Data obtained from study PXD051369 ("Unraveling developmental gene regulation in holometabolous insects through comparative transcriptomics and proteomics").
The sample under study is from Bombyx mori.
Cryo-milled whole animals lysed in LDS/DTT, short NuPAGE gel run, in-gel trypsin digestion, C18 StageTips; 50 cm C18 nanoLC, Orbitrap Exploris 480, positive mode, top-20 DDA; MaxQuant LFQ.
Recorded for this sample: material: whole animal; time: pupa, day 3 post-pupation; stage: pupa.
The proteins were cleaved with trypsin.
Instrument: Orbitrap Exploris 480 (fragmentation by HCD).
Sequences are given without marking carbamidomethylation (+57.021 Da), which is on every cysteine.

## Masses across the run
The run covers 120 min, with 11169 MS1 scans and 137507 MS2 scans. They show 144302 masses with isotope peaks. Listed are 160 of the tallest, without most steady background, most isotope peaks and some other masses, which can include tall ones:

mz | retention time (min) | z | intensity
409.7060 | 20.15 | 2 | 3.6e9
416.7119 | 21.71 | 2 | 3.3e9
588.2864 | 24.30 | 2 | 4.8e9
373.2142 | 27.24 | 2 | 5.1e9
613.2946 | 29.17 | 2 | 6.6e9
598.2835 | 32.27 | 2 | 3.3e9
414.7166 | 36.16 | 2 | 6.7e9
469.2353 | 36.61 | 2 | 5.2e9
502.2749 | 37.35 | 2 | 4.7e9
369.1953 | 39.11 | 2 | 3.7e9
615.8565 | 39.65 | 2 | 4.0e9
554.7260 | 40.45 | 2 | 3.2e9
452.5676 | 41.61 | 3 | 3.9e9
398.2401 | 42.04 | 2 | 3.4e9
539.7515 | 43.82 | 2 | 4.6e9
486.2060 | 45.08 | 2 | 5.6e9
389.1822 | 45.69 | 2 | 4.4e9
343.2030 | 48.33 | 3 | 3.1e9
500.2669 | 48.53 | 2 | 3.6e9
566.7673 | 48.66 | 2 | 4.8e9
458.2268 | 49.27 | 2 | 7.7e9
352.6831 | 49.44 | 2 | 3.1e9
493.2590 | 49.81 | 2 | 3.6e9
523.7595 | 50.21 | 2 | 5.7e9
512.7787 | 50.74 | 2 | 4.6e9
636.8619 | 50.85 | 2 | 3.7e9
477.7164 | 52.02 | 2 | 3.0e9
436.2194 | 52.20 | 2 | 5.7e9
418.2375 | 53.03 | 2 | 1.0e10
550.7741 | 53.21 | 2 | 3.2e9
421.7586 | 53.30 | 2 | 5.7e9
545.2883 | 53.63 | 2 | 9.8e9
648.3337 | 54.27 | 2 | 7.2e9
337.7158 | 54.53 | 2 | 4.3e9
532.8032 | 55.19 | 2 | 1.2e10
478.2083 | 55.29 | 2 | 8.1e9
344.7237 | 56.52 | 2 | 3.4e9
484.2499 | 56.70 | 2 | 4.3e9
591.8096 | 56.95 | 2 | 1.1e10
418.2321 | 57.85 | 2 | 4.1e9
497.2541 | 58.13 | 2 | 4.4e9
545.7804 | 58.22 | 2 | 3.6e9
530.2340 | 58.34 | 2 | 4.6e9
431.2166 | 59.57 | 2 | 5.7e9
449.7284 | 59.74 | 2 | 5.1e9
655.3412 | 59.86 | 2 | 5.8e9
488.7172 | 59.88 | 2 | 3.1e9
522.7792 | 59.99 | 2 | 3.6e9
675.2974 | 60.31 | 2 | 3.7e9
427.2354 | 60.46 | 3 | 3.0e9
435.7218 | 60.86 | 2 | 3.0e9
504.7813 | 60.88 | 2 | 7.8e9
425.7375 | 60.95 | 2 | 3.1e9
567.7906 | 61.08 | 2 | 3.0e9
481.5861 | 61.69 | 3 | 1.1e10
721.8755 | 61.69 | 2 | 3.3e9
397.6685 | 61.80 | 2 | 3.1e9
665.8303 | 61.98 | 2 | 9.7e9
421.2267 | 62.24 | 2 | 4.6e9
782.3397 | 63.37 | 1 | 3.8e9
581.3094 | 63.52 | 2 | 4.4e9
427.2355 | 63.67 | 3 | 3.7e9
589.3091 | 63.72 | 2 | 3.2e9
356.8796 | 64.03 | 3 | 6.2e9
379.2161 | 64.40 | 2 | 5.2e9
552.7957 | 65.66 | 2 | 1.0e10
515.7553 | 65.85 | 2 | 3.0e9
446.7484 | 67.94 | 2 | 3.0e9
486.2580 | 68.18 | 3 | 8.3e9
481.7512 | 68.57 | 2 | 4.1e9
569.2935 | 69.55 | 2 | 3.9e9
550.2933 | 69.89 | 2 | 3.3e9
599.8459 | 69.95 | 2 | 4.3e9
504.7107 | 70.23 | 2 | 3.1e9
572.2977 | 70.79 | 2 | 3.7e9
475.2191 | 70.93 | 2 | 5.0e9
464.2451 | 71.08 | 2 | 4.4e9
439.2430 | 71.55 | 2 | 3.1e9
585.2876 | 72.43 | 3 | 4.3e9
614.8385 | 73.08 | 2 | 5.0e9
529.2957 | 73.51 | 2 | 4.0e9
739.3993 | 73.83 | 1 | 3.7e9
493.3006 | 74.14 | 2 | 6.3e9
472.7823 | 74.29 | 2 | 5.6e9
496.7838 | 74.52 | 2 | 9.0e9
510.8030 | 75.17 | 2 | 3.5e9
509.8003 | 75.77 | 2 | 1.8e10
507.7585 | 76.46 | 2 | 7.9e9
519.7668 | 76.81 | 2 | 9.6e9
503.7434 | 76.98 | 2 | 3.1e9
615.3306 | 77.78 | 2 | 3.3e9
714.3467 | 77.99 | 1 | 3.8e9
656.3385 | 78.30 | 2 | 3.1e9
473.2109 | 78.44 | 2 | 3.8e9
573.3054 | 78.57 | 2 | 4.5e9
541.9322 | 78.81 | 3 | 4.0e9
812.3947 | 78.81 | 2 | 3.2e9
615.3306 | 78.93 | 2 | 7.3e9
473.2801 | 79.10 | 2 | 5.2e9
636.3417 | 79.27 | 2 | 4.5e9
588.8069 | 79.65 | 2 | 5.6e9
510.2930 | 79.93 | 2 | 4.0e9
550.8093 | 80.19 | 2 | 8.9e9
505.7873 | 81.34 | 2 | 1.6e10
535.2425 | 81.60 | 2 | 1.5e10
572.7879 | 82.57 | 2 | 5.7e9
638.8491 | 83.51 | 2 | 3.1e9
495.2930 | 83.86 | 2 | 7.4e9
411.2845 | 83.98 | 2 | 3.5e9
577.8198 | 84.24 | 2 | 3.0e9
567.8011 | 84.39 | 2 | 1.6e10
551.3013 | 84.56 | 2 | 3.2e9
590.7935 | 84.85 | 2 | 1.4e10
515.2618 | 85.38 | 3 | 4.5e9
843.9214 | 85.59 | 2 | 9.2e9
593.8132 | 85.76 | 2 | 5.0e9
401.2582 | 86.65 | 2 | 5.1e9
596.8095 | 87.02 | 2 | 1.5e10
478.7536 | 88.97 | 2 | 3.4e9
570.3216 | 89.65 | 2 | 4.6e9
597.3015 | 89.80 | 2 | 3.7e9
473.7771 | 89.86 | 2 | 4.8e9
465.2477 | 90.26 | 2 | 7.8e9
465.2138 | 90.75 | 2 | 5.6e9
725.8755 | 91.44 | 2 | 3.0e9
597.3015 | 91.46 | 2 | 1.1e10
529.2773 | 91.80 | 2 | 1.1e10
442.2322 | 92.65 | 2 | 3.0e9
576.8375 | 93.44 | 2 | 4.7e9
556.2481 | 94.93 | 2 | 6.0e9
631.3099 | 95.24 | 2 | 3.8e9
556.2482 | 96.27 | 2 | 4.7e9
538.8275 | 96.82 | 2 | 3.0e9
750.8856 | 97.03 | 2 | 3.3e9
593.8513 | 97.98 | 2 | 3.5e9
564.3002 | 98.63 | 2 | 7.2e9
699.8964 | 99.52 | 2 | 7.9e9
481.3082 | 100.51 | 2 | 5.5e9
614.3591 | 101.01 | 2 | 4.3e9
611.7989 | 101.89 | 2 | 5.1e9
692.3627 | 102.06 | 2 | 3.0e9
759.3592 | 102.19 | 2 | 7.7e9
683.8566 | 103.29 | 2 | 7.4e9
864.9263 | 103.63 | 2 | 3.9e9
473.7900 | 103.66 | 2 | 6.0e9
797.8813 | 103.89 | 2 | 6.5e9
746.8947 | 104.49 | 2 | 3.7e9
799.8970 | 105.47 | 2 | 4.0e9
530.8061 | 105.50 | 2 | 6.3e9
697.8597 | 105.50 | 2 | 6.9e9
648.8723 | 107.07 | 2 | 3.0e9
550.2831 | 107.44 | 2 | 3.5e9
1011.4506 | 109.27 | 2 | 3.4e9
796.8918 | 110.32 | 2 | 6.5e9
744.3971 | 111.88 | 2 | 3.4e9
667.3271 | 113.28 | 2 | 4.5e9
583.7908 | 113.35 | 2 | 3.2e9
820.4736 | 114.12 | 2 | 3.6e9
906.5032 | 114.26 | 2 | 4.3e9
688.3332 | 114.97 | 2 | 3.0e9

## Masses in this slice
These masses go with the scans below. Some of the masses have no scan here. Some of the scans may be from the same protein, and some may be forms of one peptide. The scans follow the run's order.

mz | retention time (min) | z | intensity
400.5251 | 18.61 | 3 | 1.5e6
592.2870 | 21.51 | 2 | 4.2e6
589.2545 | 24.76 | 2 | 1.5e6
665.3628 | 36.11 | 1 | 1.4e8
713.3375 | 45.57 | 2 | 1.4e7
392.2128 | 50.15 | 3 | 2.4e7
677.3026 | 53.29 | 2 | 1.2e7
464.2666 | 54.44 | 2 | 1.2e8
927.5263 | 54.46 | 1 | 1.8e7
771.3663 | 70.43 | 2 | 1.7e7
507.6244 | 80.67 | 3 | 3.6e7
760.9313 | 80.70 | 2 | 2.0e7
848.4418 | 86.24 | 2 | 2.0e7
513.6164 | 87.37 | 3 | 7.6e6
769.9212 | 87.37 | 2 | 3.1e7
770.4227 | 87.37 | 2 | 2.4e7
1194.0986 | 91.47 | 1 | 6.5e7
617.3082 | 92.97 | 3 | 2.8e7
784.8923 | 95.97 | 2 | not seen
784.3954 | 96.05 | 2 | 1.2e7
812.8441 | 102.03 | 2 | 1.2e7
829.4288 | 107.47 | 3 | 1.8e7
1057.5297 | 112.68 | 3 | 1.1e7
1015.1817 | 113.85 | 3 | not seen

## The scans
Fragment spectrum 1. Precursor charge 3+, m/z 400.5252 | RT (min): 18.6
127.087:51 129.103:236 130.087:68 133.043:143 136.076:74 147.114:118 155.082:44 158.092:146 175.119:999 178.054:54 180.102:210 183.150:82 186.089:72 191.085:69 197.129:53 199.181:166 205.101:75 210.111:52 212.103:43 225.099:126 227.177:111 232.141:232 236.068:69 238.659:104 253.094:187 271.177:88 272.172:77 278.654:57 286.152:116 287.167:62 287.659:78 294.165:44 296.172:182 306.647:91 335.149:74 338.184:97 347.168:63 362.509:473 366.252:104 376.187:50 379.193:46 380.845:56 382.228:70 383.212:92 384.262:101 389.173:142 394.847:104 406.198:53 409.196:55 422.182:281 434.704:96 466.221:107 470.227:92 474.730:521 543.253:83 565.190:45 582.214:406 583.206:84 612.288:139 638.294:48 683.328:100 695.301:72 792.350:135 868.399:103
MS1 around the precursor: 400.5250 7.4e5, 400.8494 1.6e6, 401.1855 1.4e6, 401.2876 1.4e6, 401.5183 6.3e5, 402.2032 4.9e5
Fragment matches: 158.092: y(1)-NH3 | 175.119: y(1) | 186.089: int(AGG) | 197.129: b(2)-CH4SO | 232.141: y(2) | 306.647: y(5)^2 | 347.168: y(3) | 379.193: p-CH4SO^3 | 394.847: p-NH3^3 | 406.198: y(8)^2 | 434.704: y(9)^2 | 470.227: y(10)^2 | 612.288: y(5) | 683.328: y(6) | 868.399: y(9)
Peptide call: IM[Oxidation]AGGAAHQDGR
Estimated confidence: very strong, 99%
Competing matches: none found

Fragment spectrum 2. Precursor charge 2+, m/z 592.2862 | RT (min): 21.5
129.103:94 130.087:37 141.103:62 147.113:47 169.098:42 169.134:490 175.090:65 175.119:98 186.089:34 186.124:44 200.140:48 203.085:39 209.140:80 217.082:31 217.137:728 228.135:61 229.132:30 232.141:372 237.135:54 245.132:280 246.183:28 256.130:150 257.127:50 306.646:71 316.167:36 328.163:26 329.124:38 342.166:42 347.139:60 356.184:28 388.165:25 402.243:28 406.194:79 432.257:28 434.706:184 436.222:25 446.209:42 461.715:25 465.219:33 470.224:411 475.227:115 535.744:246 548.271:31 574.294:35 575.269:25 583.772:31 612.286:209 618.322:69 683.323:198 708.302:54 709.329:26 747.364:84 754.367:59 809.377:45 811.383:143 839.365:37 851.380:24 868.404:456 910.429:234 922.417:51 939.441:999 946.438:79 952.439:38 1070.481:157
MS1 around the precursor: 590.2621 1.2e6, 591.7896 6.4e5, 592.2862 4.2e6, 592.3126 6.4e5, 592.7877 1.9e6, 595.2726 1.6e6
Relative to scan 1, this peptide measures about 16.00 Da lighter. Recurring here: scan 1's y(1), y(2), y(5), y(6), y(8)^2, y(9), y(9)^2 and y(10)^2.
Fragment matches: 175.090: int(MA-CO) | 175.119: y(1) | 186.089: int(AGG) | 203.085: int(MA) | 217.137: a(2) | 232.141: y(2) | 245.132: b(2) | 257.127: int(AGGA) | 316.167: b(3) | 342.166: y(6)^2 | 406.194: y(8)^2 | 434.706: y(9)^2 | 461.715: y(10)-NH3^2 | 470.224: y(10)^2 | 475.227: y(4) | 535.744: y(11)^2 | 583.772: p-NH3^2 | 612.286: y(5) | 683.323: y(6) | 754.367: y(7) | 811.383: y(8) | 851.380: y(9)-NH3 | 868.404: y(9) | 922.417: y(10)-NH3 | 939.441: y(10) | 952.439: b(10) | 1070.481: y(11)
Peptide call: IMAGGAAHQDGR
Estimated confidence: very strong, 99%
Competing matches: none found

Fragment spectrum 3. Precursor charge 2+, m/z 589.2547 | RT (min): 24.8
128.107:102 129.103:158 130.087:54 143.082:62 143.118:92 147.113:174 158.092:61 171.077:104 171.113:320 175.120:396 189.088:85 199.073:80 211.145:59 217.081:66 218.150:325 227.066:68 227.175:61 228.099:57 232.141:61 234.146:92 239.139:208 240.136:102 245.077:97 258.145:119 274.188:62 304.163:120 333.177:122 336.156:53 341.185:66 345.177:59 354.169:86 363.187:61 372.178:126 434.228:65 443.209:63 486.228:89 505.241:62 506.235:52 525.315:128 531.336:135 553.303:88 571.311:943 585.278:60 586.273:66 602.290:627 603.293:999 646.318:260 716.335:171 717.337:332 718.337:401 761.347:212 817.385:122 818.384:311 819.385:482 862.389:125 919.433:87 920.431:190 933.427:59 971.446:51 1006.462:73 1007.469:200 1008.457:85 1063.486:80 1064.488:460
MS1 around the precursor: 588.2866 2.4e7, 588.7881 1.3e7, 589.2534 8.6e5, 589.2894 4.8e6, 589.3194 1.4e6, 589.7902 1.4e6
Fragment matches: 158.092: y(1)-NH3 | 175.120: y(1) | 217.081: a(2) | 227.066: b(2)-H2O | 245.077: b(2) | 274.188: y(2) | 646.318: y(6) | 761.347: y(7) | 862.389: y(8) | 933.427: y(9)
Peptide call: EDATDGGEEVR
Estimated confidence: strong, 90%
Competing matches: none found
Probably mixed in: LGSTTNPSNER, 2+, precursor 588.29. Ions: 171.113: b(2) | 258.145: b(3) | 304.163: y(2) | 602.290: y(5) | 716.335: y(6) | 817.385: y(7)

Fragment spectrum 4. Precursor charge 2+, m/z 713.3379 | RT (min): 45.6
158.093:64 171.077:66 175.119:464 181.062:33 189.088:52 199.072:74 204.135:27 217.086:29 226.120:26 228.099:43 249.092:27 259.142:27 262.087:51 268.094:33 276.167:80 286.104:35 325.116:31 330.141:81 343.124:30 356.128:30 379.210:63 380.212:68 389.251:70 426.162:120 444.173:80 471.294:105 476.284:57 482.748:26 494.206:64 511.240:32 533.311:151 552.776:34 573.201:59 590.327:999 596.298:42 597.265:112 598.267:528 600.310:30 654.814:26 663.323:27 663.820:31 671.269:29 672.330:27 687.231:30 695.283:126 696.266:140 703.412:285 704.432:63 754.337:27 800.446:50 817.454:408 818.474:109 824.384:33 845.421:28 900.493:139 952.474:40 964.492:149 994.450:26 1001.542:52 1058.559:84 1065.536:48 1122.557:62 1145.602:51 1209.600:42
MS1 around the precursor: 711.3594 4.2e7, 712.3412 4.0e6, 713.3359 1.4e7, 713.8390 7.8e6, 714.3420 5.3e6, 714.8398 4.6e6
Fragment matches: 158.093: y(1)-NH3 | 175.119: y(1) | 189.088: a(2) | 199.072: b(2)-H2O | 249.092: int(TM[Oxidation]) | 259.142: y(2)-NH3 | 262.087: int(M[Oxidation]N) | 276.167: y(2) | 286.104: b(3)-H2O | 343.124: b(4)-H2O | 389.251: y(3) | 444.173: b(5)-H2O | 476.284: y(4) | 482.748: y(9)^2 | 533.311: y(5) | 552.776: y(11)-H2O^2 | 590.327: y(6) | 596.298: y(12)-H2O^2 | 703.412: y(7) | 817.454: y(8) | 900.493: y(9)-CH4SO | 964.492: y(9) | 1001.542: y(10)-CH4SO | 1058.559: y(11)-CH4SO | 1065.536: y(10) | 1122.557: y(11) | 1209.600: y(12)
Peptide call: ESSGTM[Oxidation]NLGGSLTR
Estimated confidence: very strong, 99%
Competing matches: none found

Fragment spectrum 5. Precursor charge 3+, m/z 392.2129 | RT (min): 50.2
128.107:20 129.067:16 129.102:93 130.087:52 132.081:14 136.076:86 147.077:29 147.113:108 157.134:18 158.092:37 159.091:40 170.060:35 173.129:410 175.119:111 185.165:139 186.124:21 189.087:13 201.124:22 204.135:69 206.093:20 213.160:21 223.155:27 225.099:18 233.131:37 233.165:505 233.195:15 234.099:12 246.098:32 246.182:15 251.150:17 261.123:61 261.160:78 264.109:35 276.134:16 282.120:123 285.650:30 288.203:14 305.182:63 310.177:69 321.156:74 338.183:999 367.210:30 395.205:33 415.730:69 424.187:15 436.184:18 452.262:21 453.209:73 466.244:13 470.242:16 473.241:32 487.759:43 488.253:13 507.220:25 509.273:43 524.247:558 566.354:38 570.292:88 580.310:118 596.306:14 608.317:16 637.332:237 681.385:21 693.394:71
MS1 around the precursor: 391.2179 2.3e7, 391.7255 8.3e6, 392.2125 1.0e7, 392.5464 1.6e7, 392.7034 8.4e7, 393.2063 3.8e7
Fragment matches: none
Peptide call: no confident match

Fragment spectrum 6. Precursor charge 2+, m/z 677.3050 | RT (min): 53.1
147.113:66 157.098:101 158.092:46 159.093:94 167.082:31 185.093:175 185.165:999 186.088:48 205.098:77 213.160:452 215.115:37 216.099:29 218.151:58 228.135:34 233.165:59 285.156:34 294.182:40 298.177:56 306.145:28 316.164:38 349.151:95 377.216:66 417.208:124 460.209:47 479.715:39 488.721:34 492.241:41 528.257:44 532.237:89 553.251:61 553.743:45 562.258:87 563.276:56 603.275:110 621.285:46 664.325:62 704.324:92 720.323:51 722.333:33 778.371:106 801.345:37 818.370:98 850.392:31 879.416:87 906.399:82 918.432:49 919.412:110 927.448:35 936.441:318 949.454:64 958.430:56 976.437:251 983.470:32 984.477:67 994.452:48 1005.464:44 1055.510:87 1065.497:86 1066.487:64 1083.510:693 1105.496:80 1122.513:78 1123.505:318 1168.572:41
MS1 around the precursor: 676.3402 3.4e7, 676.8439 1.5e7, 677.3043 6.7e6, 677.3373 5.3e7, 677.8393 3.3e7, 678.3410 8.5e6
Fragment matches: 147.113: y(1) | 158.092: a(2) | 159.093: imm(W) | 186.088: b(2) | 349.151: b(3) | 720.323: y(7) | 906.399: y(8) | 1005.464: y(9)
Peptide call: NAYVWTQGDDGK
Estimated confidence: strong, 90%
Competing matches: none found

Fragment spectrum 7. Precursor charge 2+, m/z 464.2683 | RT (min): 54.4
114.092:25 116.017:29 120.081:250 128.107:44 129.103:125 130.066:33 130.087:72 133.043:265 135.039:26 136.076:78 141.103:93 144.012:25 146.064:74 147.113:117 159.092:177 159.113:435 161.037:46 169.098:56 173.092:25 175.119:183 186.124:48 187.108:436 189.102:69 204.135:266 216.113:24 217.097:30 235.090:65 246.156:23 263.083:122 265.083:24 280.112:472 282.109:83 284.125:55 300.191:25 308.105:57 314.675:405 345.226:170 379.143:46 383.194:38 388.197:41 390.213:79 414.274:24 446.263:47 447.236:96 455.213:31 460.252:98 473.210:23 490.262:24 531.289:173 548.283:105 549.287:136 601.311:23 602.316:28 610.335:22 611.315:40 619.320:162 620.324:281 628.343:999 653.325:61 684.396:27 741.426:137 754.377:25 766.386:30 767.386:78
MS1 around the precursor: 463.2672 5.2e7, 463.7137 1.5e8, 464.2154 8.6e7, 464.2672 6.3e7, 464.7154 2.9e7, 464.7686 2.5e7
Fragment matches: 159.113: a(2) | 169.098: b(2)-H2O | 175.119: y(1) | 187.108: b(2) | 246.156: y(2) | 284.125: int(PAD) | 300.191: b(3) | 314.675: y(6)^2 | 345.226: y(3) | 383.194: int(PADV) | 460.252: y(4) | 531.289: y(5) | 610.335: y(6)-H2O | 611.315: y(6)-NH3 | 628.343: y(6) | 741.426: y(7)
Peptide call: SVIPADVAR
Estimated confidence: very strong, 99%
Competing matches: none found
Probably mixed in: CFATGWGK, 2+, precursor 463.72. Ions: 147.113: y(1) | 204.135: y(2) | 308.105: b(2) | 379.143: b(3) | 390.213: y(3) | 447.236: y(4) | 548.283: y(5) | 619.320: y(6) | 766.386: y(7)

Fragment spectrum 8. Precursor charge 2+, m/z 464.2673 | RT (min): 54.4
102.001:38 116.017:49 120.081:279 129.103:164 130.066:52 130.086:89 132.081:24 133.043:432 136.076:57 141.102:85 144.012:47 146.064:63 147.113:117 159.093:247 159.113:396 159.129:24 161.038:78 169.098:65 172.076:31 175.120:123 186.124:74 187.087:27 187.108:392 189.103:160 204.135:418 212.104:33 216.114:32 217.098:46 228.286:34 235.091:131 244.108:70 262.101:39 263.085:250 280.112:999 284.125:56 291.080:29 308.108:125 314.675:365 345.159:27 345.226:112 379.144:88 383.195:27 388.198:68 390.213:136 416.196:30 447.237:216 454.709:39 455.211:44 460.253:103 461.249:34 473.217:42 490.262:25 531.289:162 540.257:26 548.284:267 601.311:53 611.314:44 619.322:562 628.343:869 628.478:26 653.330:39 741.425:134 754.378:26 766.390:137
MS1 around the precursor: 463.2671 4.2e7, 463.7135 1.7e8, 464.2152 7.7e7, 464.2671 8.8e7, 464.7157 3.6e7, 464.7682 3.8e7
The same precursor as scan 7 and at about the same time. Shared peaks include scan 7's b(2), y(1), y(3), y(4), y(5), y(6), y(6)^2 and y(7).
Fragment matches: 159.113: a(2) | 169.098: b(2)-H2O | 175.120: y(1) | 187.108: b(2) | 284.125: int(PAD) | 314.675: y(6)^2 | 345.226: y(3) | 383.195: int(PADV) | 460.253: y(4) | 531.289: y(5) | 611.314: y(6)-NH3 | 628.343: y(6) | 741.425: y(7)
Peptide call: SVIPADVAR
Estimated confidence: very strong, 99%
Competing matches: none found
Probably mixed in: CFATGWGK, 2+, precursor 463.72. Ions: 147.113: y(1) | 204.135: y(2) | 308.108: b(2) | 379.144: b(3) | 390.213: y(3) | 447.237: y(4) | 548.284: y(5) | 619.322: y(6) | 766.390: y(7)

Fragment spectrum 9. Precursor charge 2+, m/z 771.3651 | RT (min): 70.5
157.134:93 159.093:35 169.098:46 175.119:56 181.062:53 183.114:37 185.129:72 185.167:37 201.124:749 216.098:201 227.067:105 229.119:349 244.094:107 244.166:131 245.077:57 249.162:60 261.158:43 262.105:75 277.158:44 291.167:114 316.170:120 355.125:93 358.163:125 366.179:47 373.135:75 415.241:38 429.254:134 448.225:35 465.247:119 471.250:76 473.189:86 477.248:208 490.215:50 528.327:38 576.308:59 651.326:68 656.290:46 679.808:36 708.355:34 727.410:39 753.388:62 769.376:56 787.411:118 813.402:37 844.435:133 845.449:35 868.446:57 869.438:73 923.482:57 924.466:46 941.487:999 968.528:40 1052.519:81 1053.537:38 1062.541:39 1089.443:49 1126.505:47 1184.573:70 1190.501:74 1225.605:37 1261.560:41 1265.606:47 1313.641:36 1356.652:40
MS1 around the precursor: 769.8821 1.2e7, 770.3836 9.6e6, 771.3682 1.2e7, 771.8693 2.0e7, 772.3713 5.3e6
Fragment matches: 159.093: imm(W) | 201.124: a(2) | 216.098: int(DQ-CO) | 227.067: int(ED-H2O) | 229.119: b(2) | 244.094: int(DQ) | 245.077: int(ED) | 291.167: y(3) | 355.125: int(EDQ-H2O) | 358.163: b(3) | 366.179: int(PGPN) | 373.135: int(EDQ) | 465.247: int(PGPNV) | 471.250: y(9)^2 | 473.189: b(4) | 477.248: y(4) | 651.326: int(PGPNVW) | 787.411: y(7) | 844.435: y(8) | 923.482: y(9)-H2O | 924.466: y(9)-NH3 | 941.487: y(9) | 1052.519: y(10)-NH3 | 1184.573: y(11)
Peptide call: DIEDQPGPNVWGSK
Estimated confidence: very strong, 99%
Competing matches: none found

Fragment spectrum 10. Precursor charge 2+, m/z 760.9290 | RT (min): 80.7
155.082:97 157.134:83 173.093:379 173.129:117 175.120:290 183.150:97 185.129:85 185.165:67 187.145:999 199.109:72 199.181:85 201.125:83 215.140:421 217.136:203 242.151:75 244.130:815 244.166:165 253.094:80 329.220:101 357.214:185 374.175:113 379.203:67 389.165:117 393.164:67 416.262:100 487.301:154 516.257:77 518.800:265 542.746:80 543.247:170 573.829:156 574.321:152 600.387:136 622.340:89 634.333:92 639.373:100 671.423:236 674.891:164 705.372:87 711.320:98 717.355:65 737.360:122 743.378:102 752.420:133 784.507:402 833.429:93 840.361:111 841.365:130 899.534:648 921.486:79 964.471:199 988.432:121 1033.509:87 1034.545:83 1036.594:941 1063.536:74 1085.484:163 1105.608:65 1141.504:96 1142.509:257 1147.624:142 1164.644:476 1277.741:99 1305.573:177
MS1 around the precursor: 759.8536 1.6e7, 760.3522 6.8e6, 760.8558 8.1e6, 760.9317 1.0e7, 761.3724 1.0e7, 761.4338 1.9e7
Fragment matches: 155.082: b(2)-H2O | 157.134: int(AL-CO) | 173.093: b(2) | 175.120: y(1) | 185.129: int(AL) | 242.151: int(LQ) | 244.130: b(3) | 253.094: int(HD) | 329.220: a(4) | 357.214: b(4) | 416.262: y(3) | 487.301: y(4) | 518.800: y(9)^2 | 573.829: y(10)-H2O^2 | 574.321: y(10)-NH3^2 | 600.387: y(5) | 622.340: b(6) | 639.373: y(11)^2 | 671.423: y(6) | 674.891: y(12)^2 | 737.360: b(7) | 752.420: p-NH3^2 | 784.507: y(7) | 899.534: y(8) | 921.486: b(9) | 1036.594: y(9) | 1105.608: b(11) | 1147.624: y(10)-NH3 | 1164.644: y(10) | 1277.741: y(11)
Peptide call: TAALQHDLALALQR
Estimated confidence: very strong, 99%
Competing matches: none found
Probably mixed in: TLYGPFECTATMK, 2+, precursor 759.85. Ions: 215.140: b(2) | 379.203: y(3) | 711.320: y(6) | 840.361: y(7) | 1141.504: y(10)

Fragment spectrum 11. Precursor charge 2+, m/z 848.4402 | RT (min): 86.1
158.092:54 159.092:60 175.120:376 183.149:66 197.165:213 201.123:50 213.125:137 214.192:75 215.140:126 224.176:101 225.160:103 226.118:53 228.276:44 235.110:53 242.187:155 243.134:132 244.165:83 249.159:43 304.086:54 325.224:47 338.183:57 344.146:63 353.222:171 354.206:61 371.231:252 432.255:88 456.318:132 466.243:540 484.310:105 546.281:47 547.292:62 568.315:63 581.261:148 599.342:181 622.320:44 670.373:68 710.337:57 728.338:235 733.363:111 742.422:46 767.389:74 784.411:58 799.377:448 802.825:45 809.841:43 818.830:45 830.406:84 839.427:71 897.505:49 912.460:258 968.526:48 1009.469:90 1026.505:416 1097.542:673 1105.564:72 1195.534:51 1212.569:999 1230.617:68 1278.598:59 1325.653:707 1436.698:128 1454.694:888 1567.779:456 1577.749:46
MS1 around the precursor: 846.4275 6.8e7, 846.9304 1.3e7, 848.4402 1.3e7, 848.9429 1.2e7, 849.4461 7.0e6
Fragment matches: 158.092: y(1)-NH3 | 175.120: y(1) | 214.192: a(2) | 215.140: int(LE-CO) | 224.176: b(2)-H2O | 225.160: b(2)-NH3 | 242.187: b(2) | 243.134: int(LE) | 338.183: y(2) | 353.222: b(3)-H2O | 354.206: b(3)-NH3 | 371.231: b(3) | 456.318: a(4) | 466.243: y(3) | 484.310: b(4) | 599.342: b(5) | 670.373: b(6) | 728.338: y(5) | 767.389: b(7)-NH3 | 799.377: y(6) | 839.427: p-H2O^2 | 897.505: b(8) | 912.460: y(7) | 1009.469: y(8)-NH3 | 1026.505: y(8) | 1097.542: y(9) | 1195.534: y(10)-NH3 | 1212.569: y(10) | 1325.653: y(11) | 1436.698: y(12)-H2O | 1454.694: y(12) | 1567.779: y(13)
Peptide call: KLEIDANLAFDQYR
Estimated confidence: very strong, 99%
Competing matches: none found

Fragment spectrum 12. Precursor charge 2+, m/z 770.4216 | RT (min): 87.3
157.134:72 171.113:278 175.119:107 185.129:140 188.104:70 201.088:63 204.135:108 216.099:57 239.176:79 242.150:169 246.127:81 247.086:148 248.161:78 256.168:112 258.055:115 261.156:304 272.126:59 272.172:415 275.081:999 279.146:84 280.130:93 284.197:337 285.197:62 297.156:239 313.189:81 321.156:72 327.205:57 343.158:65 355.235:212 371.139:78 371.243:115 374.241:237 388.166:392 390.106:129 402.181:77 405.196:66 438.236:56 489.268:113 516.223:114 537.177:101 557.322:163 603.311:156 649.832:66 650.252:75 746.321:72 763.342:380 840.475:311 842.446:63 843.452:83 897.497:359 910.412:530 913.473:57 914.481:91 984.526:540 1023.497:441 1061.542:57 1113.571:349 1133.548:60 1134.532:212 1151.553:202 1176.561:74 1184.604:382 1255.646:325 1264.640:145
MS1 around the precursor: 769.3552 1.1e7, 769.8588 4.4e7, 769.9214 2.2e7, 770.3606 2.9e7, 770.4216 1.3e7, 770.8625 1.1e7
Fragment matches: 171.113: b(2) | 175.119: y(1) | 256.168: int(IAA) | 272.126: int(AAE) | 272.172: y(2) | 284.197: b(3) | 355.235: b(4) | 371.243: y(3) | 557.322: y(4) | 840.475: y(7) | 897.497: y(8) | 984.526: y(9) | 1113.571: y(10) | 1184.604: y(11) | 1255.646: y(12)
Peptide call: AVIAAESGPSVWVPR as its M+1 isotope
Estimated confidence: very strong, 99%
Competing matches: none found

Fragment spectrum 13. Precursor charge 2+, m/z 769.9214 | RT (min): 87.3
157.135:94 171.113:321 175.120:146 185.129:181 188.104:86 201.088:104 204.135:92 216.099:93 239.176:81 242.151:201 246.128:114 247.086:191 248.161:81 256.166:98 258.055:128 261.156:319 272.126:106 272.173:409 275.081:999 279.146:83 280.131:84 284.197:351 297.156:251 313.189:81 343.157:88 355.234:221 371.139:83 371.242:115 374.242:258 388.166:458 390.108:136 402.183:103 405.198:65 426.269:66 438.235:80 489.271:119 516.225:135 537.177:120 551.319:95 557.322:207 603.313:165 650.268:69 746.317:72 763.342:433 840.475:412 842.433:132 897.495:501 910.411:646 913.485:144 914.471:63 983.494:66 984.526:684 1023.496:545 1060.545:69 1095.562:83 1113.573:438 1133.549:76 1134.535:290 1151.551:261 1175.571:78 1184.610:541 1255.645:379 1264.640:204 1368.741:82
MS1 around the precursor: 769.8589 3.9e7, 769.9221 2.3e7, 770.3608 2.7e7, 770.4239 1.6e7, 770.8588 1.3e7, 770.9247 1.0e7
Fragment matches: 171.113: b(2) | 175.120: y(1) | 256.166: int(IAA) | 272.126: int(AAE) | 272.173: y(2) | 284.197: b(3) | 355.234: b(4) | 371.242: y(3) | 426.269: b(5) | 557.322: y(4) | 840.475: y(7) | 897.495: y(8) | 984.526: y(9) | 1095.562: y(10)-H2O | 1113.573: y(10) | 1184.610: y(11) | 1255.645: y(12) | 1368.741: y(13)
Peptide call: AVIAAESGPSVWVPR
Estimated confidence: very strong, 99%
Competing matches: none found
Probably mixed in: NCLQLFCNDLGGK, 2+, precursor 769.86. Ions: 204.135: y(2) | 261.156: y(3) | 275.081: b(2) | 374.242: y(4) | 388.166: b(3) | 489.271: y(5) | 516.225: b(4) | 603.313: y(6) | 763.342: y(7) | 910.411: y(8) | 1023.496: y(9) | 1151.551: y(10) | 1264.640: y(11)

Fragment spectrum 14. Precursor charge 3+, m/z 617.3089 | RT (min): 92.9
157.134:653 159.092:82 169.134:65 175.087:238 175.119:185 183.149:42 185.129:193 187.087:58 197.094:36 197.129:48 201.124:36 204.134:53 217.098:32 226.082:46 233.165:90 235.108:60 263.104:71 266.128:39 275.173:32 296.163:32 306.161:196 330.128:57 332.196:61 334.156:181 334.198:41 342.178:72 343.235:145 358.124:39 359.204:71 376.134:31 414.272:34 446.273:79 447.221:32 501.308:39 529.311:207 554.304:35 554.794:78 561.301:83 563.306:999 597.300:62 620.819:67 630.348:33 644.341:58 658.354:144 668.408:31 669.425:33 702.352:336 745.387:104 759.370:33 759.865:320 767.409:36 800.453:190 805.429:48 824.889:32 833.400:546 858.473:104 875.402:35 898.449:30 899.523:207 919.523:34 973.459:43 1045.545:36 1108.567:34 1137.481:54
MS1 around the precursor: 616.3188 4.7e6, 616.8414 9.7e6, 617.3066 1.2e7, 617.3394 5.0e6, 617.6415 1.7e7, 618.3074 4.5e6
Fragment matches: 157.134: a(2) | 175.119: y(1) | 185.129: b(2) | 235.108: int(FD-CO) | 263.104: int(FD) | 332.196: b(3) | 342.178: y(3)-NH3 | 359.204: y(3) | 447.221: b(4) | 529.311: y(5) | 554.304: y(10)-H2O^2 | 554.794: y(10)-NH3^2 | 563.306: y(10)^2 | 597.300: int(PIRDD) | 620.819: y(11)^2 | 644.341: y(6) | 702.352: y(12)^2 | 759.370: y(7) | 759.865: y(13)^2 | 824.889: y(14)-NH3^2 | 833.400: y(14)^2
Peptide call: ALFDYDPIRDDGLPSR
Estimated confidence: very strong, 99%
Competing matches: none found

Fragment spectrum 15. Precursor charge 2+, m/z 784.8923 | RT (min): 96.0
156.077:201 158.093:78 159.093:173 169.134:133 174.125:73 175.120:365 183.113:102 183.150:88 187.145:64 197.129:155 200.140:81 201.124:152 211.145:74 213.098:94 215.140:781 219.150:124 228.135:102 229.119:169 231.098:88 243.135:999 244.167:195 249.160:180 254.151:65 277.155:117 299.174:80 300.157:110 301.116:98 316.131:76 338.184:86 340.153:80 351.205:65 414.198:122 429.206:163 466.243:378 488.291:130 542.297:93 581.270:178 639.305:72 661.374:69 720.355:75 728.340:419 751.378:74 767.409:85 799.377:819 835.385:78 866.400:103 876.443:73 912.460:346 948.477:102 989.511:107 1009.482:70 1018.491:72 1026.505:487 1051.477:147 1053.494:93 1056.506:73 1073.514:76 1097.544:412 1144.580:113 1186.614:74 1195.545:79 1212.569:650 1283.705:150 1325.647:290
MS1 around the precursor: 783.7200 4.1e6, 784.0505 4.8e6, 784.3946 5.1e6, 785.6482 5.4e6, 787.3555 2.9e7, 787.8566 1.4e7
Fragment matches: 158.093: y(1)-NH3 | 175.120: y(1) | 200.140: int(NL-CO) | 201.124: int(ID-CO) | 215.140: a(2) | 228.135: int(NL) | 229.119: int(ID) | 243.135: b(2) | 299.174: int(ANL) | 300.157: int(IDA) | 301.116: int(DAN) | 338.184: y(2) | 414.198: int(IDAN) | 466.243: y(3) | 581.270: y(4) | 639.305: b(6)-NH3 | 728.340: y(5) | 799.377: y(6) | 912.460: y(7) | 1009.482: y(8)-NH3 | 1026.505: y(8) | 1097.544: y(9) | 1195.545: y(10)-NH3 | 1212.569: y(10) | 1325.647: y(11)
Peptide call: LEIDANLAFDQYR as its M+1 isotope
Estimated confidence: very strong, 99%
Competing matches: none found

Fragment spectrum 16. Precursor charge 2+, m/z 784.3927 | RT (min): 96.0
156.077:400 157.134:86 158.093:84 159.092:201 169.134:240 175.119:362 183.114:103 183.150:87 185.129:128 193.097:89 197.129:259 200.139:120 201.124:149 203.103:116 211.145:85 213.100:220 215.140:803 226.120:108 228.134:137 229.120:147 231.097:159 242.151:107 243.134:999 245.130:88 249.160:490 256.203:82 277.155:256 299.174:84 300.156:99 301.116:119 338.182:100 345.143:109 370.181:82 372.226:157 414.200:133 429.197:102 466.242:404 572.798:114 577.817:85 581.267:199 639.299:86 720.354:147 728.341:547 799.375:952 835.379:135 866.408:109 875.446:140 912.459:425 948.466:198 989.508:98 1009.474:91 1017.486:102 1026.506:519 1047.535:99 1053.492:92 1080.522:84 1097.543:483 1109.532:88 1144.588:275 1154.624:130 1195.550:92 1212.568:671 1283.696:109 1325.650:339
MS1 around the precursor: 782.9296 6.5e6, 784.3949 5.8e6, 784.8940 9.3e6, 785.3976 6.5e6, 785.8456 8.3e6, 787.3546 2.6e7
Relative to scan 11, this peptide measures about 128.10 Da lighter. Shared peaks include that scan's y(3), y(5), y(6), y(7), y(8), y(9), y(10) and y(11). Moved by the same mass: that scan's b(3) to 243.134 (b(2) here).
Fragment matches: 157.134: int(LA-CO) | 158.093: y(1)-NH3 | 175.119: y(1) | 185.129: int(LA) | 200.139: int(NL-CO) | 201.124: int(ID-CO) | 215.140: a(2) | 228.134: int(NL) | 229.120: int(ID) | 243.134: b(2) | 299.174: int(ANL) | 300.156: int(IDA) | 301.116: int(DAN) | 338.182: y(2) | 414.200: int(IDAN) | 429.197: int(EIDA) | 466.242: y(3) | 581.267: y(4) | 639.299: b(6)-NH3 | 728.341: y(5) | 799.375: y(6) | 912.459: y(7) | 1009.474: y(8)-NH3 | 1026.506: y(8) | 1080.522: y(9)-NH3 | 1097.543: y(9) | 1195.550: y(10)-NH3 | 1212.568: y(10) | 1325.650: y(11)
Peptide call: LEIDANLAFDQYR
Estimated confidence: very strong, 99%
Competing matches: none found

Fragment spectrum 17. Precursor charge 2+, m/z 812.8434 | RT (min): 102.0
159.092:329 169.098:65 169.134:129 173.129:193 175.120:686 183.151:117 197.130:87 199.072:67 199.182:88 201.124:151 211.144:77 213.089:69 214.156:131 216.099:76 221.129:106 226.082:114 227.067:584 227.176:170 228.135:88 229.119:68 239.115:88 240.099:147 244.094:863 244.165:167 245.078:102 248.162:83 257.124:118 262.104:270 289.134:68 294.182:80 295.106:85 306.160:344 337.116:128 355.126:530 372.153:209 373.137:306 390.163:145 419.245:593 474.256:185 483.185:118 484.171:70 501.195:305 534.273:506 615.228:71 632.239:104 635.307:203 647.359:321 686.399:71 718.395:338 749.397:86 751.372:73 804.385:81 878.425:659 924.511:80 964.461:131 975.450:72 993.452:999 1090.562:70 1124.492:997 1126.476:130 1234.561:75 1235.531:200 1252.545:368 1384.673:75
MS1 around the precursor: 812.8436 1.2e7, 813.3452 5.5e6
Fragment matches: 175.120: y(1) | 201.124: int(LD-CO) | 216.099: int(DQ-CO) | 227.067: b(2)-H2O | 229.119: int(LD) | 244.094: int(DQ) | 245.078: b(2) | 257.124: int(QQ) | 289.134: y(2)-NH3 | 306.160: y(2) | 355.126: b(3)-H2O | 372.153: int(DQQ) | 373.137: b(3) | 419.245: y(3) | 483.185: b(4)-H2O | 484.171: b(4)-NH3 | 501.195: b(4) | 534.273: y(4) | 632.239: b(5) | 647.359: y(5) | 718.395: y(6) | 878.425: y(7) | 975.450: y(8)-H2O | 993.452: y(8) | 1124.492: y(9) | 1235.531: y(10)-NH3 | 1252.545: y(10)
Peptide call: [Acetyl]-SDQQMDCALDLMR
Estimated confidence: very strong, 99%
Competing matches: none found

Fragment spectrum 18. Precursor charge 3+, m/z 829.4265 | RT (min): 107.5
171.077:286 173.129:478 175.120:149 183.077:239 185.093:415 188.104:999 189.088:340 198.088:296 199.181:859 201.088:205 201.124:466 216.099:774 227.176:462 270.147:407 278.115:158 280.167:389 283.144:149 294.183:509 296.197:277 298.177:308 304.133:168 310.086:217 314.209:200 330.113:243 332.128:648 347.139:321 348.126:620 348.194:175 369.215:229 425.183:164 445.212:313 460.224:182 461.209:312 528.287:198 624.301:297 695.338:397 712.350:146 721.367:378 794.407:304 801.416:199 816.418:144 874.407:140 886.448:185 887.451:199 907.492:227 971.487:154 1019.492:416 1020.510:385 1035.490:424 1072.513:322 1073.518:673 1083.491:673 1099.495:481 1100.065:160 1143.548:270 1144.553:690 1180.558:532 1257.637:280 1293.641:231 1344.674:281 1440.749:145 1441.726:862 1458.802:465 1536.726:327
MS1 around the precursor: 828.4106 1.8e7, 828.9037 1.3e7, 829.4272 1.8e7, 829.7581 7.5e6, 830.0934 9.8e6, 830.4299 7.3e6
Fragment matches: 171.077: b(2)-H2O | 189.088: b(2) | 270.147: b(3)-H2O | 294.183: y(2) | 624.301: y(6) | 695.338: y(7) | 794.407: y(8) | 907.492: y(9) | 1100.065: y(20)^2
Peptide call: STVTSIDWHPNN[Deamidated]ILLVAGSADFK
Estimated confidence: very weak, 25%
Competing matches: STVTSIDWHPN[Deamidated]NILLVAGSADFK (very weak, 20%); STVTSIDWHPNNILLVAGSADFK as its M+1 isotope (very weak, 5%); something else (weak, 50%)

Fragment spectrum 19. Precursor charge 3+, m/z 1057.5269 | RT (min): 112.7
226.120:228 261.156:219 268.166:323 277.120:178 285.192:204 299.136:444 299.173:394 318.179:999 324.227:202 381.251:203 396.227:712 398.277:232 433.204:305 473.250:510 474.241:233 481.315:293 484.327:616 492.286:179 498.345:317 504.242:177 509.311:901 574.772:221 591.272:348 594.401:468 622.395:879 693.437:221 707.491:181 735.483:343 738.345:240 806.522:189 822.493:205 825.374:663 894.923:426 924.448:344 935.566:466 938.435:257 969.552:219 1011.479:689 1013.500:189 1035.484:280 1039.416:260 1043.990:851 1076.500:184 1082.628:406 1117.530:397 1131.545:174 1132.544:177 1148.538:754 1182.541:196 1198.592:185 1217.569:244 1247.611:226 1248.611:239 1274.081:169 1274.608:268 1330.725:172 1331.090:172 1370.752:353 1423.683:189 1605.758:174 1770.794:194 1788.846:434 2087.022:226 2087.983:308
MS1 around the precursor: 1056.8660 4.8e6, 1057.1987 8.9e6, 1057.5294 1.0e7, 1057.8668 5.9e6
Fragment matches: 261.156: y(2) | 268.166: int(PLG) | 277.120: int(EF) | 299.136: int(PNS) | 299.173: int(LGQ) | 318.179: y(3) | 324.227: b(3) | 381.251: b(4) | 396.227: int(PLGQ) | 433.204: y(4) | 481.315: a(5) | 492.286: b(5)-NH3 | 504.242: y(5) | 509.311: b(5) | 574.772: y(11)^2 | 591.272: y(6) | 594.401: a(6) | 622.395: b(6) | 735.483: b(7) | 738.345: y(7) | 806.522: b(8) | 825.374: y(8) | 894.923: y(18)^2 | 924.448: y(9) | 935.566: b(9) | 938.435: y(19)^2 | 1011.479: y(10) | 1035.484: y(21)-NH3^2 | 1043.990: y(21)^2 | 1082.628: b(10) | 1117.530: y(22)^2 | 1148.538: y(11) | 1217.569: y(24)^2 | 1247.611: y(12) | 1248.611: y(12) isotope | 1274.081: y(25)^2 | 1788.846: y(18)
Peptide call: LPLGQLLAEFPNSPSGGGWVHSVSFSADGNK as its M+2 isotope
Estimated confidence: moderate, 75%
Competing matches: LPLGQLLAEFPN[Deamidated]SPSGGGWVHSVSFSADGNK as its M+1 isotope (very weak, 15%)

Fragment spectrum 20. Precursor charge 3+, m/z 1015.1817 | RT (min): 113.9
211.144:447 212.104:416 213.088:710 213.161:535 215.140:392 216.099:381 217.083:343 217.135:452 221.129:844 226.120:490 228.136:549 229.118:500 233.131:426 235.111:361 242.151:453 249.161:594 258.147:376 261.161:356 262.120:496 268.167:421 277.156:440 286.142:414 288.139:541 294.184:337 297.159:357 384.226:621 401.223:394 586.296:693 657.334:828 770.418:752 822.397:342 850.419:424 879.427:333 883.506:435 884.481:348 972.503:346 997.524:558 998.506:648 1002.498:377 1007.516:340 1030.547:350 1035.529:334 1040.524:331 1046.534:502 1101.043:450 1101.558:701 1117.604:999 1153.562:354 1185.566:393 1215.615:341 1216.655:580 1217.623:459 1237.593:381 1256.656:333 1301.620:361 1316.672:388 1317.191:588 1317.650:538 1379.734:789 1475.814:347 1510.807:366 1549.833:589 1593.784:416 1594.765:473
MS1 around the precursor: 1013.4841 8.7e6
Fragment matches: 212.104: int(GGP) | 226.120: int(GPA) | 228.136: int(GLG) | 242.151: int(LAG) | 258.147: int(SGL) | 384.226: int(NIVG) | 586.296: y(6) | 657.334: y(7) | 770.418: y(8) | 883.506: y(9) | 1101.043: y(22)^2 | 1117.604: y(11) | 1216.655: y(12) | 1316.672: y(26)^2 | 1379.734: y(13) | 1475.814: y(14)-NH3 | 1549.833: y(15)
Peptide call: GPSGLGFNIVGGEDGHGIYVSFLLAGGPAER
Estimated confidence: strong, 90%
Competing matches: none found

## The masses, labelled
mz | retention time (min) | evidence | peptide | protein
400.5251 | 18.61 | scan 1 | IM[Oxidation]AGGAAHQDGR | Disks large 1 tumor suppressor protein (A0A8R2LZ14)
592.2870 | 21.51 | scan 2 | IMAGGAAHQDGR | Disks large 1 tumor suppressor protein (A0A8R2LZ14)
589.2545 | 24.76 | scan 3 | EDATDGGEEVR | Disks large 1 tumor suppressor protein (A0A8R2LZ14)
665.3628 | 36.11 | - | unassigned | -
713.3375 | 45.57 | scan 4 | ESSGTM[Oxidation]NLGGSLTR | F-actin-capping protein subunit beta (Q1HPW1)
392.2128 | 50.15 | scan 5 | unassigned | -
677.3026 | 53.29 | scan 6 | NAYVWTQGDDGK | sop2
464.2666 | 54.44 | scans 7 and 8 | SVIPADVAR | F-actin-capping protein subunit beta (Q1HPW1)
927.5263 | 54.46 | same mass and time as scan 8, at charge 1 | SVIPADVAR | F-actin-capping protein subunit beta (Q1HPW1)
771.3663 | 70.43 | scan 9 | DIEDQPGPNVWGSK | sop2
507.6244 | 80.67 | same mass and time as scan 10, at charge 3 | TAALQHDLALALQR | F-actin-capping protein subunit beta (Q1HPW1)
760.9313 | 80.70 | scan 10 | TAALQHDLALALQR | F-actin-capping protein subunit beta (Q1HPW1)
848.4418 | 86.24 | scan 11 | KLEIDANLAFDQYR | F-actin-capping protein subunit beta (Q1HPW1)
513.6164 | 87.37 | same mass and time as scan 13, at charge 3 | AVIAAESGPSVWVPR | Disks large 1 tumor suppressor protein (A0A8R2LZ14)
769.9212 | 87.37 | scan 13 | AVIAAESGPSVWVPR | Disks large 1 tumor suppressor protein (A0A8R2LZ14)
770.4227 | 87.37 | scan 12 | AVIAAESGPSVWVPR as its M+1 isotope | Disks large 1 tumor suppressor protein (A0A8R2LZ14)
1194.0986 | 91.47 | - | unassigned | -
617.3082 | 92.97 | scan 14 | ALFDYDPIRDDGLPSR | Disks large 1 tumor suppressor protein (A0A8R2LZ14)
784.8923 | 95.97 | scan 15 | LEIDANLAFDQYR as its M+1 isotope | F-actin-capping protein subunit beta (Q1HPW1)
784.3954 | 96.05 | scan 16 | LEIDANLAFDQYR | F-actin-capping protein subunit beta (Q1HPW1)
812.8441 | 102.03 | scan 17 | [Acetyl]-SDQQMDCALDLMR | F-actin-capping protein subunit beta (Q1HPW1)
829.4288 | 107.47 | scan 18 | STVTSIDWHPNN[Deamidated]ILLVAGSADFK (only a guess) | sop2, if the peptide is right
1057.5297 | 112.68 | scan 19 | LPLGQLLAEFPNSPSGGGWVHSVSFSADGNK as its M+2 isotope (uncertain) | sop2
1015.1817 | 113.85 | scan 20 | GPSGLGFNIVGGEDGHGIYVSFLLAGGPAER | Disks large 1 tumor suppressor protein (A0A8R2LZ14)

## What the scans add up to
- Scans 1, 2, 3, 12, 13, 14 and 20: 5 peptides of Disks large 1 tumor suppressor protein (A0A8R2LZ14). These scans cover residues 315-326, 398-408, 415-445, 522-537 and 869-883 of its 887 residues.
- Scans 4, 7, 8, 10, 11, 15, 16 and 17: 6 peptides of F-actin-capping protein subunit beta (732972, Q1HPW1). These scans cover residues 2-14, 95-108, 182-195, 245-253 and 255-268 of its 275 residues.
- Scans 6, 9 and 19: 3 peptides of Actin-related protein 2/3 complex subunit (sop2, Q5S745). These scans cover residues 78-89 and 179-223 of its 374 residues. Scan 18 may belong here too.